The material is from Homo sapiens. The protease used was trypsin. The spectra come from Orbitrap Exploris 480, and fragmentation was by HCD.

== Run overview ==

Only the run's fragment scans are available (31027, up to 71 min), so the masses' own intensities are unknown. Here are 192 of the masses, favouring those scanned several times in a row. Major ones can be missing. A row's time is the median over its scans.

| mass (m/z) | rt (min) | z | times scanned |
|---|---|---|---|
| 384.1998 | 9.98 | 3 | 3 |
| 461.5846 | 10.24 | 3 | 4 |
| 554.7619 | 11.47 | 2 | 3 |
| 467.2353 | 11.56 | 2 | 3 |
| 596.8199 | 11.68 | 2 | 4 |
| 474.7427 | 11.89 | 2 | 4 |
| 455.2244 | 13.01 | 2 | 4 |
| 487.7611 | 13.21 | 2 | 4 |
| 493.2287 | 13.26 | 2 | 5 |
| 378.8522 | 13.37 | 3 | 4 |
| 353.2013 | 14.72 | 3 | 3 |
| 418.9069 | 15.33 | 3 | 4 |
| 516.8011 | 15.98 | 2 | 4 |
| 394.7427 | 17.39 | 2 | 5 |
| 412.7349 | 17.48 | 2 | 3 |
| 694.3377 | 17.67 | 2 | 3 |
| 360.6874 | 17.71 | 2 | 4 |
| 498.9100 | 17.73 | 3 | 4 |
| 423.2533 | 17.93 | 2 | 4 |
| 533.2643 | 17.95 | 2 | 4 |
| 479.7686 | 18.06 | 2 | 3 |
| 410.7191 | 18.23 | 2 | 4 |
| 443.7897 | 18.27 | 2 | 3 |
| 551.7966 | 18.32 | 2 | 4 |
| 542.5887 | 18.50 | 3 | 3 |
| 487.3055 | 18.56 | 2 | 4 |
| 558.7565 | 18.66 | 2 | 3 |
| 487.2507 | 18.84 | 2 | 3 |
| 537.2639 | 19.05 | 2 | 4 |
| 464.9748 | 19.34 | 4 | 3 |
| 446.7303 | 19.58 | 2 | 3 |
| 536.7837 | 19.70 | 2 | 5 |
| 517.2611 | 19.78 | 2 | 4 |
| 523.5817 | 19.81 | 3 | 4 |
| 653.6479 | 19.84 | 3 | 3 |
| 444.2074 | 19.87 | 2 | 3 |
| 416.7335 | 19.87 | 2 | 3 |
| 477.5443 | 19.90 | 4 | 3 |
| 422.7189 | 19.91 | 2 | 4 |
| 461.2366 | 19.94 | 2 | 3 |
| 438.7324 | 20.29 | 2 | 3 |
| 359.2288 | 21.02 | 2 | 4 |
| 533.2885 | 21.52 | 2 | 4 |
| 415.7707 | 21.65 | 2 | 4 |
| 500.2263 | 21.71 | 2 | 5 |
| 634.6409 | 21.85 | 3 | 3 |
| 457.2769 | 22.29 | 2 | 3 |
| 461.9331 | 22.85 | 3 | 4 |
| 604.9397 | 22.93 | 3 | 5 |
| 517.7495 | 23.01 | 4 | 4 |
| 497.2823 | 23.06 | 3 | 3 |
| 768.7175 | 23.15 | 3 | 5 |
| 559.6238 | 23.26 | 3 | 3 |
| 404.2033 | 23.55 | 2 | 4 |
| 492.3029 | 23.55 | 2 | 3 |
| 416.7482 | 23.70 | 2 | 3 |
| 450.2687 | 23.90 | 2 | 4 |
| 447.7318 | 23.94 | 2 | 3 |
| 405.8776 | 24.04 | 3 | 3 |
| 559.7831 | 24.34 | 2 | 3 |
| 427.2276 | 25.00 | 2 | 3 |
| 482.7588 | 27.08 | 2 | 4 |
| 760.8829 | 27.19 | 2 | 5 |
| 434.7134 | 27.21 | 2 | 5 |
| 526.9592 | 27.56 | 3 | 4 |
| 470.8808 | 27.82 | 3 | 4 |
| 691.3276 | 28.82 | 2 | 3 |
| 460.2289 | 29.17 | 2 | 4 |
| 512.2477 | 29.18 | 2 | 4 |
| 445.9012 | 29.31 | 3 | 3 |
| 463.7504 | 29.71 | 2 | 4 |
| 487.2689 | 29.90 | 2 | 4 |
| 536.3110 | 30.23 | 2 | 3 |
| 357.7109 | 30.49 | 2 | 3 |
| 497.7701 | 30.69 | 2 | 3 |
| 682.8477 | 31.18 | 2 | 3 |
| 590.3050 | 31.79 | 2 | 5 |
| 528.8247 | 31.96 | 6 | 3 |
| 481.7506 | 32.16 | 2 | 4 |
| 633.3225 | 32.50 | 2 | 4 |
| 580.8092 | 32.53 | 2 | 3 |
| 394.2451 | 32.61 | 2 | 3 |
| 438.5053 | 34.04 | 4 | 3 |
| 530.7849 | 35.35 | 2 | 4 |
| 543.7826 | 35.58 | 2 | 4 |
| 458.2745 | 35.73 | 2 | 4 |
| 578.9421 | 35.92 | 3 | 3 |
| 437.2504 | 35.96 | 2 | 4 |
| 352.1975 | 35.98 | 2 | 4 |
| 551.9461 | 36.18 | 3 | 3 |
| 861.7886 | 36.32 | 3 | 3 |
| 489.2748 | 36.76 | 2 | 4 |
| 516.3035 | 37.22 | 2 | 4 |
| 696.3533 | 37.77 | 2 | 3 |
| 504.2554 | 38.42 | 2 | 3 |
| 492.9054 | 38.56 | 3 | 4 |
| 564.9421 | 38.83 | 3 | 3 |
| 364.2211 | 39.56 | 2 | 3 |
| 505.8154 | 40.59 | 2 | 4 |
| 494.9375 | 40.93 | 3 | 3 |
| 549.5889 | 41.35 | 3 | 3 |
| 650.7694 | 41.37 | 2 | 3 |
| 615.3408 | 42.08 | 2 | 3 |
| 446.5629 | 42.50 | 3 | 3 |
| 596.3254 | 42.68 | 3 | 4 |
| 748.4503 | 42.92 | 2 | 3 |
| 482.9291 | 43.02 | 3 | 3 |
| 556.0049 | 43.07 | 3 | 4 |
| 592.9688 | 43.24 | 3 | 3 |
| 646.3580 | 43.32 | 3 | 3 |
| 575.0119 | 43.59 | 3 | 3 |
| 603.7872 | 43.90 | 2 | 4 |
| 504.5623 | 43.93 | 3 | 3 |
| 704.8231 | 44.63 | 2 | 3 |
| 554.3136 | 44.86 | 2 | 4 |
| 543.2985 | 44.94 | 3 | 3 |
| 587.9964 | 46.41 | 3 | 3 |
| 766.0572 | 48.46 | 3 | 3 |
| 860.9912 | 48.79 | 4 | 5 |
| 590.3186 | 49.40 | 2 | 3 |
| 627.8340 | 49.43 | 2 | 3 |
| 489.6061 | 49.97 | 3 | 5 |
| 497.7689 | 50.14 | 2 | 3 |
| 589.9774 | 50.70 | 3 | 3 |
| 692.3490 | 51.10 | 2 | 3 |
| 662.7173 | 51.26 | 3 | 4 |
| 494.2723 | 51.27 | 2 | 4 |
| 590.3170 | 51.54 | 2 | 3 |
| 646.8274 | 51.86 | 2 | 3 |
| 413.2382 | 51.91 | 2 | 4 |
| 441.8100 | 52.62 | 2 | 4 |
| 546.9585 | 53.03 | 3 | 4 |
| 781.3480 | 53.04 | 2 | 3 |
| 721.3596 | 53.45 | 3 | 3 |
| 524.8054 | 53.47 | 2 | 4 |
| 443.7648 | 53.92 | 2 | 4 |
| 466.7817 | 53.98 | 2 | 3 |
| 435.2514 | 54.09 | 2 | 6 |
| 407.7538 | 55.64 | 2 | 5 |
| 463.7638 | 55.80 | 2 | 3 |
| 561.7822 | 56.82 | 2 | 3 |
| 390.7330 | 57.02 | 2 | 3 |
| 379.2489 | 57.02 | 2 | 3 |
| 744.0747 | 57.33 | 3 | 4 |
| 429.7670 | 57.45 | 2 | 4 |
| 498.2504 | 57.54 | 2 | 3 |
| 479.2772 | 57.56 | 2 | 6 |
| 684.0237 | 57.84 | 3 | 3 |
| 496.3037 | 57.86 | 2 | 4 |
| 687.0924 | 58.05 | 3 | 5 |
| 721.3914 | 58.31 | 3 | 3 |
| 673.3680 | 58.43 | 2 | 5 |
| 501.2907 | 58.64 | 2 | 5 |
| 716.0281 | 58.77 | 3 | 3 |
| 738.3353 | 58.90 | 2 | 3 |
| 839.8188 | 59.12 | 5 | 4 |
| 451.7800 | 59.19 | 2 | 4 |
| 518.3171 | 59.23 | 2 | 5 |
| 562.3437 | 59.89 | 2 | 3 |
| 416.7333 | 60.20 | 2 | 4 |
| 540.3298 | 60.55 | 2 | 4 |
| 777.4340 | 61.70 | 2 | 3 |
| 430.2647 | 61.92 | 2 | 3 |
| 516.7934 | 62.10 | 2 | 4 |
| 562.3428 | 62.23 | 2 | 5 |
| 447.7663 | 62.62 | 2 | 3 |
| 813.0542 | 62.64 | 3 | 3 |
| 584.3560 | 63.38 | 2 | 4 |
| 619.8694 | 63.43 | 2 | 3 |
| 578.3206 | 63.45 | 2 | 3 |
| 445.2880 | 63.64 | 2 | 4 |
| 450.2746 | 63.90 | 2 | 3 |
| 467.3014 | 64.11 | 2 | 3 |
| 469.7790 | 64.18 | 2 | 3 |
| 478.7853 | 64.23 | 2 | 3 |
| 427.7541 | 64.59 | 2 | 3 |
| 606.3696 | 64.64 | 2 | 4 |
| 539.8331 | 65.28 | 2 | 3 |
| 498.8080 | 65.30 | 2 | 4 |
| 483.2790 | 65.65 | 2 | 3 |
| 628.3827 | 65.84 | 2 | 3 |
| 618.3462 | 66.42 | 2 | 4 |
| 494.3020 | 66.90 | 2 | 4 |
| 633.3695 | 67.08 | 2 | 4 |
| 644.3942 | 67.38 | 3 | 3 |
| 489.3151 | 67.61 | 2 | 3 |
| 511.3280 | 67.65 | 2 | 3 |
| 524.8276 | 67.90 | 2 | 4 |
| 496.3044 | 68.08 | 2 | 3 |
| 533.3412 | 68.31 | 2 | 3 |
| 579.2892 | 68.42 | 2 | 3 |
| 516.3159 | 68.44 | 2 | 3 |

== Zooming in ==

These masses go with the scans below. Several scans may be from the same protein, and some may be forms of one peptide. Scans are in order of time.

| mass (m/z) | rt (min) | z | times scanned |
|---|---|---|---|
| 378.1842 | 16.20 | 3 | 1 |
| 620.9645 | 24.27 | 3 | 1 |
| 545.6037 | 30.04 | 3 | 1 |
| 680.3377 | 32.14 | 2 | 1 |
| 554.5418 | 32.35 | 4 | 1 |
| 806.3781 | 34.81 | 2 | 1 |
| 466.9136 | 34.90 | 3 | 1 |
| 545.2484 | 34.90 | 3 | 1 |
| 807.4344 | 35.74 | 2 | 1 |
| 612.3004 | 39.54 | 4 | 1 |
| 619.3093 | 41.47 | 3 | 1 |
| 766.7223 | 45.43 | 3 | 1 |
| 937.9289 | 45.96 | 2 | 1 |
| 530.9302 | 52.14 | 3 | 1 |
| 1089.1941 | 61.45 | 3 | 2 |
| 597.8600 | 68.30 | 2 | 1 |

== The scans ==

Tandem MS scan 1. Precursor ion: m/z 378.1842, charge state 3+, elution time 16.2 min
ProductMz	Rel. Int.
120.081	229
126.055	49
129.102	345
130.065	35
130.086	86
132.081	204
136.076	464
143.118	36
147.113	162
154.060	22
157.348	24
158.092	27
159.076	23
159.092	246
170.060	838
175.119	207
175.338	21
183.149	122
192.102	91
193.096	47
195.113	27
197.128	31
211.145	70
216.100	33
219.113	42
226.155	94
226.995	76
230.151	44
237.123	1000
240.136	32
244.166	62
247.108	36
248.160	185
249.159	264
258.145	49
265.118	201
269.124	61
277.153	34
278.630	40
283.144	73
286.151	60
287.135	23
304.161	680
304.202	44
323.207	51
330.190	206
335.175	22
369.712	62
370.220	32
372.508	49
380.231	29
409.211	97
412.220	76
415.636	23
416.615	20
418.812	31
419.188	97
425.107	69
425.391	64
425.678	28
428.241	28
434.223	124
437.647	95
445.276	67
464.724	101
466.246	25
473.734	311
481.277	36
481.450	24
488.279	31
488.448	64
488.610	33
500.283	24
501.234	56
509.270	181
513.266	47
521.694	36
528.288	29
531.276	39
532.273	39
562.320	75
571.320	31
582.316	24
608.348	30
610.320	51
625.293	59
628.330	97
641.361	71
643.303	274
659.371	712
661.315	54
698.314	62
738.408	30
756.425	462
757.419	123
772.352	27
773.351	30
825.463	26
Top candidate: WEREIDER (very strong)
Source protein: Splicing factor 3B subunit 1 (SF3B1, O75533)
Fragment annotation: 158.092: y1-NH3; 159.092: W immonium; 175.119: y1; 286.151: y2-H2O; 287.135: y2-NH3; 304.161: y2; 372.508: parent-NH3³⁺; 409.211: y6²⁺; 419.188: y3; 464.724: y7-H2O²⁺; 473.734: y7²⁺; 532.273: y4; 643.303: y5-H2O; 661.315: y5

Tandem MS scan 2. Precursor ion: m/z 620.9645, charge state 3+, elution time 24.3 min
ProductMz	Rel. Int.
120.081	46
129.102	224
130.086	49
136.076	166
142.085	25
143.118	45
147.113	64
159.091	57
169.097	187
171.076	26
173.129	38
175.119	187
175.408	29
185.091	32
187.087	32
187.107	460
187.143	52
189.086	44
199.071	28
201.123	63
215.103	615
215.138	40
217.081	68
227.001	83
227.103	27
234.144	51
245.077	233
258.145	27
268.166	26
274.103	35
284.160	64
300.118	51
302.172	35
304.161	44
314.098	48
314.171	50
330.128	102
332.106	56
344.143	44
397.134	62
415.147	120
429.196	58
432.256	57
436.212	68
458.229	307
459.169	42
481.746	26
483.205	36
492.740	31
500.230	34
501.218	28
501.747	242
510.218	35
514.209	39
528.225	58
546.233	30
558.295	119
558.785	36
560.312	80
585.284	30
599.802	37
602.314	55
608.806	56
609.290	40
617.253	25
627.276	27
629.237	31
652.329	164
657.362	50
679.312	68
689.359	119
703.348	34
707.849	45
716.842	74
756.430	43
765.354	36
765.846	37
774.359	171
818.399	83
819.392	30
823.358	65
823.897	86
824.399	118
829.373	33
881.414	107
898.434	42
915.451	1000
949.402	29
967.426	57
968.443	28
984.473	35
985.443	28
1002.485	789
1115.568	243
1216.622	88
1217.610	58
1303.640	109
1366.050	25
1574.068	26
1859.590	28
Top candidate: VDVDESTLSPEEQKER (very strong)
Source protein: Splicing factor 3B subunit 1 (SF3B1, O75533)
Fragment annotation: 171.076: int(ST-H2O); 173.129: int(LS-CO); 175.119: y1; 185.091: int(SP); 187.107: a2; 187.143: int(TL-CO); 189.086: int(ST); 199.071: int(ES-H2O); 201.123: int(LS); 215.103: b2; 215.138: int(TL); 217.081: int(ES); 227.103: int(PE); 245.077: int(DE); 258.145: int(KE); 284.160: int(STL-H2O); 302.172: int(STL); 304.161: y2; 314.098: int(DES-H2O); 314.171: b3; 330.128: int(DVD); 332.106: int(DES); 344.143: int(VDE); 429.196: b4; 432.256: y3; 458.229: y7²⁺; 459.169: int(DVDE); 492.740: y8-H2O²⁺; 501.747: y8²⁺; 558.295: y9²⁺; 560.312: y4; 599.802: y10-H2O²⁺; 608.806: y10²⁺; 652.329: y11²⁺; 689.359: y5; 707.849: y12-H2O²⁺; 716.842: y12²⁺; 765.354: y13-H2O²⁺; 765.846: y13-NH3²⁺; 774.359: y13²⁺; 818.399: y6; 823.897: y14²⁺; 824.399: y14²⁺ 13C; 881.414: y15²⁺; 898.434: y7-NH3; 915.451: y7; 984.473: y8-H2O; 1002.485: y8; 1115.568: y9; 1216.622: y10; 1303.640: y11

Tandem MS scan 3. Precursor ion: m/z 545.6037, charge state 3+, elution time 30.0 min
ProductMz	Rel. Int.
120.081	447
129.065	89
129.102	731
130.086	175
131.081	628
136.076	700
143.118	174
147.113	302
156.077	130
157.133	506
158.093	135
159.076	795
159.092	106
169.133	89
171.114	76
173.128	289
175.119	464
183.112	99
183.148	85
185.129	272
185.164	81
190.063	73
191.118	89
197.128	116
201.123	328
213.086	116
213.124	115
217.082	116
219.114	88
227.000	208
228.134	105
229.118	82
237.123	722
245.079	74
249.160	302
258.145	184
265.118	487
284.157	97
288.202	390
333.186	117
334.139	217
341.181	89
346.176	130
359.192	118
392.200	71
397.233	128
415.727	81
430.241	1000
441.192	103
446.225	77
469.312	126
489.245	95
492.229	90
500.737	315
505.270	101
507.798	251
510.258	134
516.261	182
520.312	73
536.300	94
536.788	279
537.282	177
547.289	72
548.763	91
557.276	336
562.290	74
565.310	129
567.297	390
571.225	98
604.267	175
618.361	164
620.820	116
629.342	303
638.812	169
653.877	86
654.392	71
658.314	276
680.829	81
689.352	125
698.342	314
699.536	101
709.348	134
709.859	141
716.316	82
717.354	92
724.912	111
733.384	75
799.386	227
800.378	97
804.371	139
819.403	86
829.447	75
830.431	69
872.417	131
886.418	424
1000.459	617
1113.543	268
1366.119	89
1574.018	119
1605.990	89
Top candidate: SAVTYLNSTMHPGTR (very strong)
Source protein: PHD finger protein 21A (PHF21A, Q96BD5)
Fragment annotation: 131.081: a2; 136.076: Y immonium; 158.093: y1-NH3; 159.076: b2; 175.119: y1; 258.145: b3; 284.157: y5²⁺; 333.186: y3; 341.181: b4-H2O; 359.192: b4; 430.241: y4; 500.737: y9²⁺; 548.763: y10-NH3²⁺; 557.276: y10²⁺; 567.297: y5; 638.812: y11²⁺; 698.342: y6; 799.386: y7; 886.418: y8; 1000.459: y9; 1113.543: y10

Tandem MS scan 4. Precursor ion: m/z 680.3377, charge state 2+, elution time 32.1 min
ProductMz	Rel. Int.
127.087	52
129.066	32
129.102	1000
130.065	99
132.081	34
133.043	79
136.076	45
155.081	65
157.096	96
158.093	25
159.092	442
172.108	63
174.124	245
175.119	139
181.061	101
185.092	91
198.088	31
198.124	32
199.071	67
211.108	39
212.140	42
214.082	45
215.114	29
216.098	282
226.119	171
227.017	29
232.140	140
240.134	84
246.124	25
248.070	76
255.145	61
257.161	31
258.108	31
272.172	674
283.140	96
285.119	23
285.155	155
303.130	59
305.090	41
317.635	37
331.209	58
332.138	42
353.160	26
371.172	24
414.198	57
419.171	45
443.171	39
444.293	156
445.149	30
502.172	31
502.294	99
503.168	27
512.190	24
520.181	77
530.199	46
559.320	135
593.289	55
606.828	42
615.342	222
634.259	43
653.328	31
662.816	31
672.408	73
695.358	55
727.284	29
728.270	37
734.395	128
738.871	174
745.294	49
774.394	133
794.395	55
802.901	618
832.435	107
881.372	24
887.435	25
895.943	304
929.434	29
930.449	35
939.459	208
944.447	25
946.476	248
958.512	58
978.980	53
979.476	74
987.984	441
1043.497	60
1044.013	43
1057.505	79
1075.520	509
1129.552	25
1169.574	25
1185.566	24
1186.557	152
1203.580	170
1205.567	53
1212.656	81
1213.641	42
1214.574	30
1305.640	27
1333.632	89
Top candidate: [+57.0215]-VQENC[+57.0215]IDLVGR (strong)
Source protein: Splicing factor 3B subunit 1 (SF3B1, O75533)
Fragment annotation: 129.102: a1; 133.043: C(cam) immonium; 157.096: b1; 158.093: y1-NH3; 175.119: y1; 215.114: y2-NH3; 232.140: y2; 257.161: a2; 285.155: b2; 331.209: y3; 414.198: b3; 444.293: y4; 559.320: y5; 593.289: y10-H2O²⁺; 672.408: y6; 832.435: y7; 946.476: y8; 1057.505: y9-H2O; 1075.520: y9; 1185.566: b10; 1186.557: y10-NH3; 1203.580: y10

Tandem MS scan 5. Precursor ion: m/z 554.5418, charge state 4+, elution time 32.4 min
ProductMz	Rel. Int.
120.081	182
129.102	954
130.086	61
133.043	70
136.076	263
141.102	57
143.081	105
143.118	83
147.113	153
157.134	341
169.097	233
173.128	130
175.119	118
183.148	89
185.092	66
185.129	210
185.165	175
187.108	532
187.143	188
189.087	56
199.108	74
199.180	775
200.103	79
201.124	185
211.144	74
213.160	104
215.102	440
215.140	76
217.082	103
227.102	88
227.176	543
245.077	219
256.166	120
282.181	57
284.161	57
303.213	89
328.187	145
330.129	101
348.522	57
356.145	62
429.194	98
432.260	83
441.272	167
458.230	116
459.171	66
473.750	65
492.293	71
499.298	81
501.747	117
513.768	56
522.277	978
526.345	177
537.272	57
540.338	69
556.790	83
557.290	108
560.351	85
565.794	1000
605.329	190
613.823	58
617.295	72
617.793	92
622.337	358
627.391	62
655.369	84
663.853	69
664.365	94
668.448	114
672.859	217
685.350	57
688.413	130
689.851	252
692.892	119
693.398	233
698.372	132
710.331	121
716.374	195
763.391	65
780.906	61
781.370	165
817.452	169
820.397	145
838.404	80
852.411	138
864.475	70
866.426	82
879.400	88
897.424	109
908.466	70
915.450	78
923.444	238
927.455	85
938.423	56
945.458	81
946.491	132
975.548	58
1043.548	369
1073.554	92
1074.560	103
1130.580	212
Top candidate: LLVDVDESTLSPEEQKERK (very strong)
Source protein: Splicing factor 3B subunit 1 (SF3B1, O75533)
Fragment annotation: 129.102: y1-H2O; 130.086: y1-NH3; 147.113: y1; 173.128: int(LS-CO); 185.092: int(SP); 185.165: int(LV-CO); 187.108: int(VD-CO); 187.143: int(TL-CO); 189.087: int(ST); 199.108: int(PE-CO); 199.180: a2; 201.124: int(LS); 213.160: int(LV); 215.102: int(VD); 215.140: int(TL); 217.082: int(ES); 227.102: int(PE); 227.176: b2; 245.077: int(DE); 303.213: y2; 328.187: int(LVD); 330.129: int(DVD); 348.522: y8³⁺; 356.145: int(PEE); 432.260: y3; 441.272: b4; 459.171: int(DVDE); 473.750: y7²⁺; 513.768: y8-NH3²⁺; 522.277: y8²⁺; 540.338: b5; 556.790: y9-H2O²⁺; 557.290: y9-H2O²⁺ 13C; 560.351: y4; 565.794: y9²⁺; 613.823: y10-NH3²⁺; 622.337: y10²⁺; 655.369: b6; 663.853: y11-H2O²⁺; 672.859: y11²⁺; 688.413: y5; 716.374: y12²⁺; 780.906: y13²⁺; 817.452: y6; 838.404: y14²⁺; 945.458: y16²⁺; 946.491: y7; 1043.548: y8; 1130.580: y9

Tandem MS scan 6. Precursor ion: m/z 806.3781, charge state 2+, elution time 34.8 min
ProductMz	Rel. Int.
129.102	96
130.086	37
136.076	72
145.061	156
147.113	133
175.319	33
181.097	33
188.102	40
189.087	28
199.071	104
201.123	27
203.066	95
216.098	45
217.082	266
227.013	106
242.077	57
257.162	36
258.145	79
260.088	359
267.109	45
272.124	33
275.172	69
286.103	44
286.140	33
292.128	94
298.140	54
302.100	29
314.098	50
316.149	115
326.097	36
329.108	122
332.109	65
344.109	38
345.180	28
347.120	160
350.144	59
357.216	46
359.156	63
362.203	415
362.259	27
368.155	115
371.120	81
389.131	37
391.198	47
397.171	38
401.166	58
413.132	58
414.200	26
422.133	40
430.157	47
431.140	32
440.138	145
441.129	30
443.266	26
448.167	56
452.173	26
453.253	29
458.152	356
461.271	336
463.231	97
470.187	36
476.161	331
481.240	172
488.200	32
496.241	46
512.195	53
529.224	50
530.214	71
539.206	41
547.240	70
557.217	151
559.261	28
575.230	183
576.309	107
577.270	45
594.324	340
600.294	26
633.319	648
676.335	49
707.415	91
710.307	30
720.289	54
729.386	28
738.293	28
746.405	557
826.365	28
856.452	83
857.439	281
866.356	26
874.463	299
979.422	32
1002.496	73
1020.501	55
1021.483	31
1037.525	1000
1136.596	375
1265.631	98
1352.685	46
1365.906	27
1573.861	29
Top candidate: SGDSEVYQLGDVSQK (very strong)
Source protein: Single-stranded DNA-binding protein, mitochondrial (SSBP1, Q04837)
Fragment annotation: 129.102: y1-H2O; 130.086: y1-NH3; 136.076: Y immonium; 145.061: b2; 147.113: y1; 188.102: int(SQ-CO); 189.087: int(SE-CO); 199.071: int(SE-H2O); 203.066: int(DS); 216.098: int(SQ); 217.082: int(SE); 242.077: b3-H2O; 257.162: y2-H2O; 258.145: y2-NH3; 260.088: b3; 272.124: int(GDV); 275.172: y2; 286.140: int(LGD); 292.128: int(YQ); 298.140: int(SEV-H2O); 314.098: int(DSE-H2O); 316.149: int(SEV); 329.108: b4-H2O; 332.109: int(DSE); 345.180: y3-NH3; 347.120: b4; 359.156: int(GDVS); 362.203: y3; 389.131: int(GDSE); 391.198: int(VYQ); 414.200: int(QLGD); 443.266: y4-H2O; 448.167: a5; 458.152: b5-H2O; 461.271: y4; 476.161: b5; 557.217: b6-H2O; 575.230: b6; 633.319: y6; 720.289: b7-H2O; 729.386: y7-NH3; 738.293: b7; 746.405: y7; 856.452: y8-H2O; 857.439: y8-NH3; 866.356: b8; 874.463: y8; 1020.501: y9-NH3; 1037.525: y9; 1136.596: y10; 1265.631: y11

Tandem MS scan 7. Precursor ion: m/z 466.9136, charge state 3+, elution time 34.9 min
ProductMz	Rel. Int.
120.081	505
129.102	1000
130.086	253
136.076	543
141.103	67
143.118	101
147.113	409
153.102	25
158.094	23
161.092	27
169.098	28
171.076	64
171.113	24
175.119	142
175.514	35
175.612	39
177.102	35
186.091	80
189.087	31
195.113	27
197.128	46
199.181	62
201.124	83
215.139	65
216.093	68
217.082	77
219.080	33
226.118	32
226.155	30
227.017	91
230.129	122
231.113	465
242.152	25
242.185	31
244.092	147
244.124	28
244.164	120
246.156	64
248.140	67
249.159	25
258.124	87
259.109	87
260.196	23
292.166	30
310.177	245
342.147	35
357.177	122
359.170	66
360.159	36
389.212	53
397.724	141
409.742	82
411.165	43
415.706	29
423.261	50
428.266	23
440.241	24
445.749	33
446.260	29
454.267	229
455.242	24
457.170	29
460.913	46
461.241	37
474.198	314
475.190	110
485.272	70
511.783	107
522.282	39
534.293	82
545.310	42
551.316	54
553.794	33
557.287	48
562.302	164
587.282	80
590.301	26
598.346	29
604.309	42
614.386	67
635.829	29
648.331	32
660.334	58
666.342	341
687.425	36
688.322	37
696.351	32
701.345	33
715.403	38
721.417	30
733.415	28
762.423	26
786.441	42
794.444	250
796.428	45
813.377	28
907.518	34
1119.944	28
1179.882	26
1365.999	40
Top candidate: QFTDLKDQLYK (very strong)
Source protein: Breast cancer metastasis-suppressor 1-like protein (BRMS1L, Q5PSV4)
Fragment annotation: 120.081: F immonium; 129.102: y1-H2O; 130.086: y1-NH3; 136.076: Y immonium; 147.113: y1; 189.087: int(TD-CO); 217.082: int(TD); 242.152: int(QL); 242.185: int(LK); 244.092: int(DQ); 248.140: a2; 258.124: b2-H2O; 259.109: b2-NH3; 292.166: y2-H2O; 310.177: y2; 357.177: int(DQL); 359.170: b3-H2O; 360.159: b3-NH3; 389.212: y6-NH3²⁺; 397.724: y6²⁺; 415.706: b7-H2O²⁺; 423.261: y3; 445.749: y7-NH3²⁺; 454.267: y7²⁺; 460.913: parent-H2O³⁺; 461.241: parent-NH3³⁺; 474.198: b4-H2O; 475.190: b4-NH3; 485.272: int(LKDQ); 511.783: y8²⁺; 534.293: y4-NH3; 551.316: y4; 553.794: y9-NH3²⁺; 562.302: y9²⁺; 587.282: b5-H2O; 635.829: y10²⁺; 648.331: y5-H2O; 666.342: y5; 794.444: y6; 907.518: y7

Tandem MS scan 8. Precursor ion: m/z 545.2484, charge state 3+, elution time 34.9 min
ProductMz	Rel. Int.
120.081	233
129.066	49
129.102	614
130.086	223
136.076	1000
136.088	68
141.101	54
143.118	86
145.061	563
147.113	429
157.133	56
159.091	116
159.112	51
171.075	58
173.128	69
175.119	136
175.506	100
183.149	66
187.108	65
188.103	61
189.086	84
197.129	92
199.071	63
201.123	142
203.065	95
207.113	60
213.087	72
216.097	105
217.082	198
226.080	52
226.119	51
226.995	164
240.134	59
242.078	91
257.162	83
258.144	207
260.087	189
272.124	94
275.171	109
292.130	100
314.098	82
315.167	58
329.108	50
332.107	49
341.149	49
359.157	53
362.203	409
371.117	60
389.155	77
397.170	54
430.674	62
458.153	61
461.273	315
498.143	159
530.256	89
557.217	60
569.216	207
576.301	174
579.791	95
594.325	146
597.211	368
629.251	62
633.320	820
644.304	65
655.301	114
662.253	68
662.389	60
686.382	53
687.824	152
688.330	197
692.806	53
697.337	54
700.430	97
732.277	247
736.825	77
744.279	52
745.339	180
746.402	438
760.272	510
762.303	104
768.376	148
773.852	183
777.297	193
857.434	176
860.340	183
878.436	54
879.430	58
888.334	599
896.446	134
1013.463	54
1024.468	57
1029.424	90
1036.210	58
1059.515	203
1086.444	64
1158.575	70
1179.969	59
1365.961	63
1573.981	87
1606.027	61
Top candidate: no confident match

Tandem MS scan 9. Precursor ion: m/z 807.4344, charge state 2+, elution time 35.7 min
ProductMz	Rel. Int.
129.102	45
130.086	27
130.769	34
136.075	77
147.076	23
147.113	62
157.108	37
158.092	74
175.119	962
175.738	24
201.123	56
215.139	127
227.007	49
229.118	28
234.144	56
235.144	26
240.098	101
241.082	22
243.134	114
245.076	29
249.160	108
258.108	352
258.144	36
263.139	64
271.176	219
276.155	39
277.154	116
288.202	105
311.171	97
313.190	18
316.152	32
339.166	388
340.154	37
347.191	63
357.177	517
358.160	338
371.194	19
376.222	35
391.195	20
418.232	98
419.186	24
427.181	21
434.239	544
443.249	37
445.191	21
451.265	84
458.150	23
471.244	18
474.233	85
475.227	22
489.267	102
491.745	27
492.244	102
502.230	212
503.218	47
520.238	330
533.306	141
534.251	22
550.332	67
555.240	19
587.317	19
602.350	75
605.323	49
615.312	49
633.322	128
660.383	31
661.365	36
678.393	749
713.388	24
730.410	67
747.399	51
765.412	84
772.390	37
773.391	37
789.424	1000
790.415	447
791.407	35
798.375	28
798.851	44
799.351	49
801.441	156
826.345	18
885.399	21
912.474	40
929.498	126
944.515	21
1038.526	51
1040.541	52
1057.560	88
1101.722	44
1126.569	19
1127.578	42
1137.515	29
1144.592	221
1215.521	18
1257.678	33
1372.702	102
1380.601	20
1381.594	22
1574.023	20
Top candidate: IQDLSQQAQLAAAEK (strong)
Source protein: Nascent polypeptide-associated complex subunit alpha-2 (NACA2, Q9H009)
Fragment annotation: 129.102: y1-H2O; 130.086: y1-NH3; 147.113: y1; 258.144: y2-H2O; 276.155: y2; 316.152: int(DLS); 339.166: b3-H2O; 340.154: b3-NH3; 347.191: y3; 357.177: b3; 418.232: y4; 489.267: y5; 602.350: y6; 713.388: y7-NH3; 730.410: y7; 801.441: y8; 912.474: y9-NH3; 929.498: y9; 1040.541: y10-NH3; 1057.560: y10; 1127.578: y11-NH3; 1144.592: y11; 1257.678: y12; 1372.702: y13

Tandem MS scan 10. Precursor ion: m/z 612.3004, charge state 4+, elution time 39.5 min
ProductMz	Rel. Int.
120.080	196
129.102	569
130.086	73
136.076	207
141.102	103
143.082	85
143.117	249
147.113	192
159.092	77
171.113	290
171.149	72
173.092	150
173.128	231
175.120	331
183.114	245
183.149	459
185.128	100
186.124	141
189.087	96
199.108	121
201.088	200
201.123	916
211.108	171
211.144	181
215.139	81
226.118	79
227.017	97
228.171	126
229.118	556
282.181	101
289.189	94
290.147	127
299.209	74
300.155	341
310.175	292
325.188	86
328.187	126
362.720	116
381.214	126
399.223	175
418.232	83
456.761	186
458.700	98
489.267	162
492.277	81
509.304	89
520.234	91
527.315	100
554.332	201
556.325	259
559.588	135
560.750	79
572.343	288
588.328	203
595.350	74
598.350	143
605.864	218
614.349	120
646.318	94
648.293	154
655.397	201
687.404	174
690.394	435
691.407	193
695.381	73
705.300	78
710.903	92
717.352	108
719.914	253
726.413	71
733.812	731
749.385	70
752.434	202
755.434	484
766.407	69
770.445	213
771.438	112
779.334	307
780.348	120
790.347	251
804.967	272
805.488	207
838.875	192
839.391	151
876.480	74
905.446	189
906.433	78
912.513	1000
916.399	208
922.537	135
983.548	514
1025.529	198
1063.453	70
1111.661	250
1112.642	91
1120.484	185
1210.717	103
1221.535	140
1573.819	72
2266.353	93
Top candidate: K[+57.0215]LTATPTPLGGMTGFHMQTEDR (weak); or [+57.0215]-KLTATPTPLGGMTGFHMQTEDR (very weak)
The site of the modification is ambiguous.
Source protein: Splicing factor 3B subunit 1 (SF3B1, O75533)
Fragment annotation (top candidate): 120.080: F immonium; 141.102: b2-H2O²⁺; 175.120: y1; 282.181: b2-NH3; 290.147: y2; 299.209: b2; 300.155: int(TPT); 325.188: int(PLGG); 458.700: y7²⁺; 520.234: y4; 554.332: b5-H2O; 559.588: y15³⁺; 560.750: y9²⁺; 572.343: b5; 648.293: y5; 705.300: y12²⁺; 733.812: y13²⁺; 752.434: b7-H2O; 770.445: b7; 779.334: y6; 790.347: y14²⁺; 838.875: y15²⁺; 916.399: y7; 1063.453: y8; 1120.484: y9; 1221.535: y10

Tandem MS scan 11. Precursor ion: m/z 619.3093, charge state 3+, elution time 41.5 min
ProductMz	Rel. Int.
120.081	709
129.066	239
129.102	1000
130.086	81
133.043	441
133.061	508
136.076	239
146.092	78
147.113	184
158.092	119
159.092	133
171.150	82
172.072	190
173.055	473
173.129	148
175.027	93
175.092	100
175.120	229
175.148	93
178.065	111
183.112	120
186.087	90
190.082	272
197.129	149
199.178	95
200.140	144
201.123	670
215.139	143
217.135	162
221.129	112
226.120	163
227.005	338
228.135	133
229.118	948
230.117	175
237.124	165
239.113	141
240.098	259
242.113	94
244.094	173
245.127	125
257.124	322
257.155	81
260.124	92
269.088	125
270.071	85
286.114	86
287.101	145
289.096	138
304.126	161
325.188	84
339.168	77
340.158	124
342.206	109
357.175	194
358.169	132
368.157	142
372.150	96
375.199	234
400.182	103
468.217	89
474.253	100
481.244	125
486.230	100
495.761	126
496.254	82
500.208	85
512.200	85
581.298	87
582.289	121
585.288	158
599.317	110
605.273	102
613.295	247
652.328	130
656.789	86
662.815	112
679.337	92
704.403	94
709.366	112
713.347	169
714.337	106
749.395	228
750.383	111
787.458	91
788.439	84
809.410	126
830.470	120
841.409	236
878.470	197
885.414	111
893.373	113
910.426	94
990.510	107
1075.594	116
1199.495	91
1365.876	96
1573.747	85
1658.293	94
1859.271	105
Top candidate: VEIDQQQLTQQQLNGN (very strong)
Source protein: PHD finger protein 6 (PHF6, Q8IWS0)
Fragment annotation: 133.061: y1; 172.072: y2-H2O; 173.055: y2-NH3; 190.082: y2; 201.123: a2; 229.118: b2; 286.114: y3-H2O; 287.101: y3-NH3; 304.126: y3; 342.206: b3; 357.175: int(IDQ); 372.150: int(DQQ); 400.182: y4-NH3; 486.230: int(TQQQ); 500.208: int(DQQQ); 585.288: b5; 713.347: b6; 841.409: b7; 885.414: y8-NH3

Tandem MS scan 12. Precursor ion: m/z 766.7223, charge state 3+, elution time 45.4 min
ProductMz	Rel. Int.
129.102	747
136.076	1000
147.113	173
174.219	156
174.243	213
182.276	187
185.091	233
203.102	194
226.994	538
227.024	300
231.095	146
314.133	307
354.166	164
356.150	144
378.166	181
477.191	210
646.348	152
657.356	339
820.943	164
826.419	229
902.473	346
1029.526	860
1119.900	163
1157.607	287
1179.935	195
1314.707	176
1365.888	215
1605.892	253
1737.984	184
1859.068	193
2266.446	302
Top candidate: ETTYYDVLGVKPNATQEELK (strong)
Source protein: DnaJ homolog subfamily A member 1 (DNAJA1, P31689)
Fragment annotation: 129.102: y1-H2O; 136.076: Y immonium; 147.113: y1; 203.102: a2; 231.095: b2; 314.133: b3-H2O; 378.166: int(YDV); 477.191: b4-H2O; 646.348: y5; 657.356: y12²⁺; 820.943: y15²⁺; 902.473: y16²⁺; 1029.526: y9; 1157.607: y10

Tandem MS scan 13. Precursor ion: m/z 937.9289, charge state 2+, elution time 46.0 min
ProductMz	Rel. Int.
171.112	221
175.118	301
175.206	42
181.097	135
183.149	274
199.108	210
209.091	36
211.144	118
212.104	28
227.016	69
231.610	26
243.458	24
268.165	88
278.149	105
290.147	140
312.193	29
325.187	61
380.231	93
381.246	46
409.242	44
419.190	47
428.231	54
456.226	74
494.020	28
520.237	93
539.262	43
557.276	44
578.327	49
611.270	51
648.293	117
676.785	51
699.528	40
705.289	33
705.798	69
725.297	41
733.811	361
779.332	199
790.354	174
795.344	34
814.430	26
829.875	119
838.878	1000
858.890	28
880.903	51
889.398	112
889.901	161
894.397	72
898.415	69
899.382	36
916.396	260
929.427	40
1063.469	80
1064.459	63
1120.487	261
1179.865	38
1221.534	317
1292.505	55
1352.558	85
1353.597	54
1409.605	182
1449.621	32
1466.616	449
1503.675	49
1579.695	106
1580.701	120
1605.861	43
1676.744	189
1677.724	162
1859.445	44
Top candidate: PTPLGGMTGFHMQTEDR (very strong)
Source protein: Splicing factor 3B subunit 1 (SF3B1, O75533)
Fragment annotation: 171.112: a2; 175.118: y1; 181.097: b2-H2O; 183.149: int(PL-CO); 199.108: b2; 211.144: int(PL); 268.165: a3; 278.149: b3-H2O; 290.147: y2; 312.193: int(TPL); 325.187: int(PLGG); 409.242: b4; 419.190: y3; 456.226: int(PLGGM); 520.237: y4; 557.276: int(PLGGMT); 611.270: y10²⁺; 648.293: y5; 676.785: y11²⁺; 705.289: y12²⁺; 725.297: y13-NH3²⁺; 733.811: y13²⁺; 779.332: y6; 790.354: y14²⁺; 829.875: y15-H2O²⁺; 838.878: y15²⁺; 880.903: y16-NH3²⁺; 889.398: y16²⁺; 889.901: y16²⁺ 13C; 899.382: y7-NH3; 916.396: y7; 929.427: parent-NH3²⁺; 1063.469: y8; 1120.487: y9; 1221.534: y10; 1352.558: y11; 1409.605: y12; 1466.616: y13; 1579.695: y14; 1580.701: y14 13C; 1676.744: y15

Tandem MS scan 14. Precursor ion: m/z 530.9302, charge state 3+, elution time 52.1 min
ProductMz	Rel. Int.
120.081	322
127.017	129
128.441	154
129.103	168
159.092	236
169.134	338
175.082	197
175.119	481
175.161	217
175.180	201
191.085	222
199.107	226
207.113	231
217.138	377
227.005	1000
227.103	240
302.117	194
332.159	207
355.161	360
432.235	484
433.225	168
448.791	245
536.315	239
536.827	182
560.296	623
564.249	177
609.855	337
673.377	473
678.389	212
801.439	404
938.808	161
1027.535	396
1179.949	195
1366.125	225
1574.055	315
Top candidate: IMSMTPEQLQAWR (very strong)
Source protein: Splicing factor 3B subunit 1 (SF3B1, O75533)
Fragment annotation: 159.092: W immonium; 175.119: y1; 217.138: a2; 332.159: b3; 355.161: int(PEQ); 432.235: y3; 560.296: y4; 564.249: b5; 673.377: y5; 801.439: y6; 1027.535: y8

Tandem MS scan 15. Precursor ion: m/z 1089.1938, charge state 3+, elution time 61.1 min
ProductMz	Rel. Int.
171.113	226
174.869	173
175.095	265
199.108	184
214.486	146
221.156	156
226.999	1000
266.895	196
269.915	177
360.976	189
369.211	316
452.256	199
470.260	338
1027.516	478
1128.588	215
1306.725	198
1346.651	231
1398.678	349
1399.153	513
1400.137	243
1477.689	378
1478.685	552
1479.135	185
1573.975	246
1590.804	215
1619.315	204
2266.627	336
Top candidate: TPIGTPAMNMATPTPGHIMSMTPEQLQAWR (strong)
Source protein: Splicing factor 3B subunit 1 (SF3B1, O75533)
Fragment annotation: 171.113: a2; 199.108: b2; 369.211: b4; 452.256: b5-H2O; 470.260: b5; 1027.516: y8; 1128.588: y9; 1346.651: y11; 1398.678: y25²⁺; 1477.689: y12; 1478.685: y12 13C; 1590.804: y13

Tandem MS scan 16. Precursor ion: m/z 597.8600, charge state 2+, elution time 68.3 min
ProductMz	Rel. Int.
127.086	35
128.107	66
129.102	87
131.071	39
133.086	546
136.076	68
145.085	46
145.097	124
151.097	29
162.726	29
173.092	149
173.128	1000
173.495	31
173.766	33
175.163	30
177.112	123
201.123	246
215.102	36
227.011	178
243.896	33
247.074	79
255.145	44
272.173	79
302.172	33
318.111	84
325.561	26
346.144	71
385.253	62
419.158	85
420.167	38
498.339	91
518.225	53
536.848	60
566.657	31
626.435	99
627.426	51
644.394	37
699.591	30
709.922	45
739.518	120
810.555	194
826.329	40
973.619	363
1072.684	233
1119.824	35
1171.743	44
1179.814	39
Top candidate: unknown

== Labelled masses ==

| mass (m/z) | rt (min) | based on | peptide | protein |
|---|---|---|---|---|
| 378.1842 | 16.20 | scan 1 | WEREIDER | SF3B1 |
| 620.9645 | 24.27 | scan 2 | VDVDESTLSPEEQKER | SF3B1 |
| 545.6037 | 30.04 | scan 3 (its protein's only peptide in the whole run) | SAVTYLNSTMHPGTR | PHF21A (rests on one peptide) |
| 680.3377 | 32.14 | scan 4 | [+57.0215]-VQENC[+57.0215]IDLVGR | SF3B1 |
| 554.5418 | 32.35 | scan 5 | LLVDVDESTLSPEEQKERK | SF3B1 |
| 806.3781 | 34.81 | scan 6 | SGDSEVYQLGDVSQK | SSBP1 |
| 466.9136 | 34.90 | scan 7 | QFTDLKDQLYK | BRMS1L |
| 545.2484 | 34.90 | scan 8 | unlabelled | - |
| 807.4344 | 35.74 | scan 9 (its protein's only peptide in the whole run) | IQDLSQQAQLAAAEK | NACA2 (rests on one peptide) |
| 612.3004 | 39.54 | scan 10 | K[+57.0215]LTATPTPLGGMTGFHMQTEDR (site uncertain) | SF3B1 |
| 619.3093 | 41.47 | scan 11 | VEIDQQQLTQQQLNGN | PHF6 |
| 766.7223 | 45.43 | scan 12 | ETTYYDVLGVKPNATQEELK | DNAJA1 |
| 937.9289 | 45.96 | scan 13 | PTPLGGMTGFHMQTEDR | SF3B1 |
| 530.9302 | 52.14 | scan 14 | IMSMTPEQLQAWR | SF3B1 |
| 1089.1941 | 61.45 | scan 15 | TPIGTPAMNMATPTPGHIMSMTPEQLQAWR | SF3B1 |
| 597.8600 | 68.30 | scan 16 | unlabelled | - |

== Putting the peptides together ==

- Scans 1, 2, 4, 5, 10, 13, 14 and 15: 8 peptides of Splicing factor 3B subunit 1 (SF3B1, O75533). These scans cover residues 358-395, 430-451, 478-496 and 1031-1041 of its 1304 residues.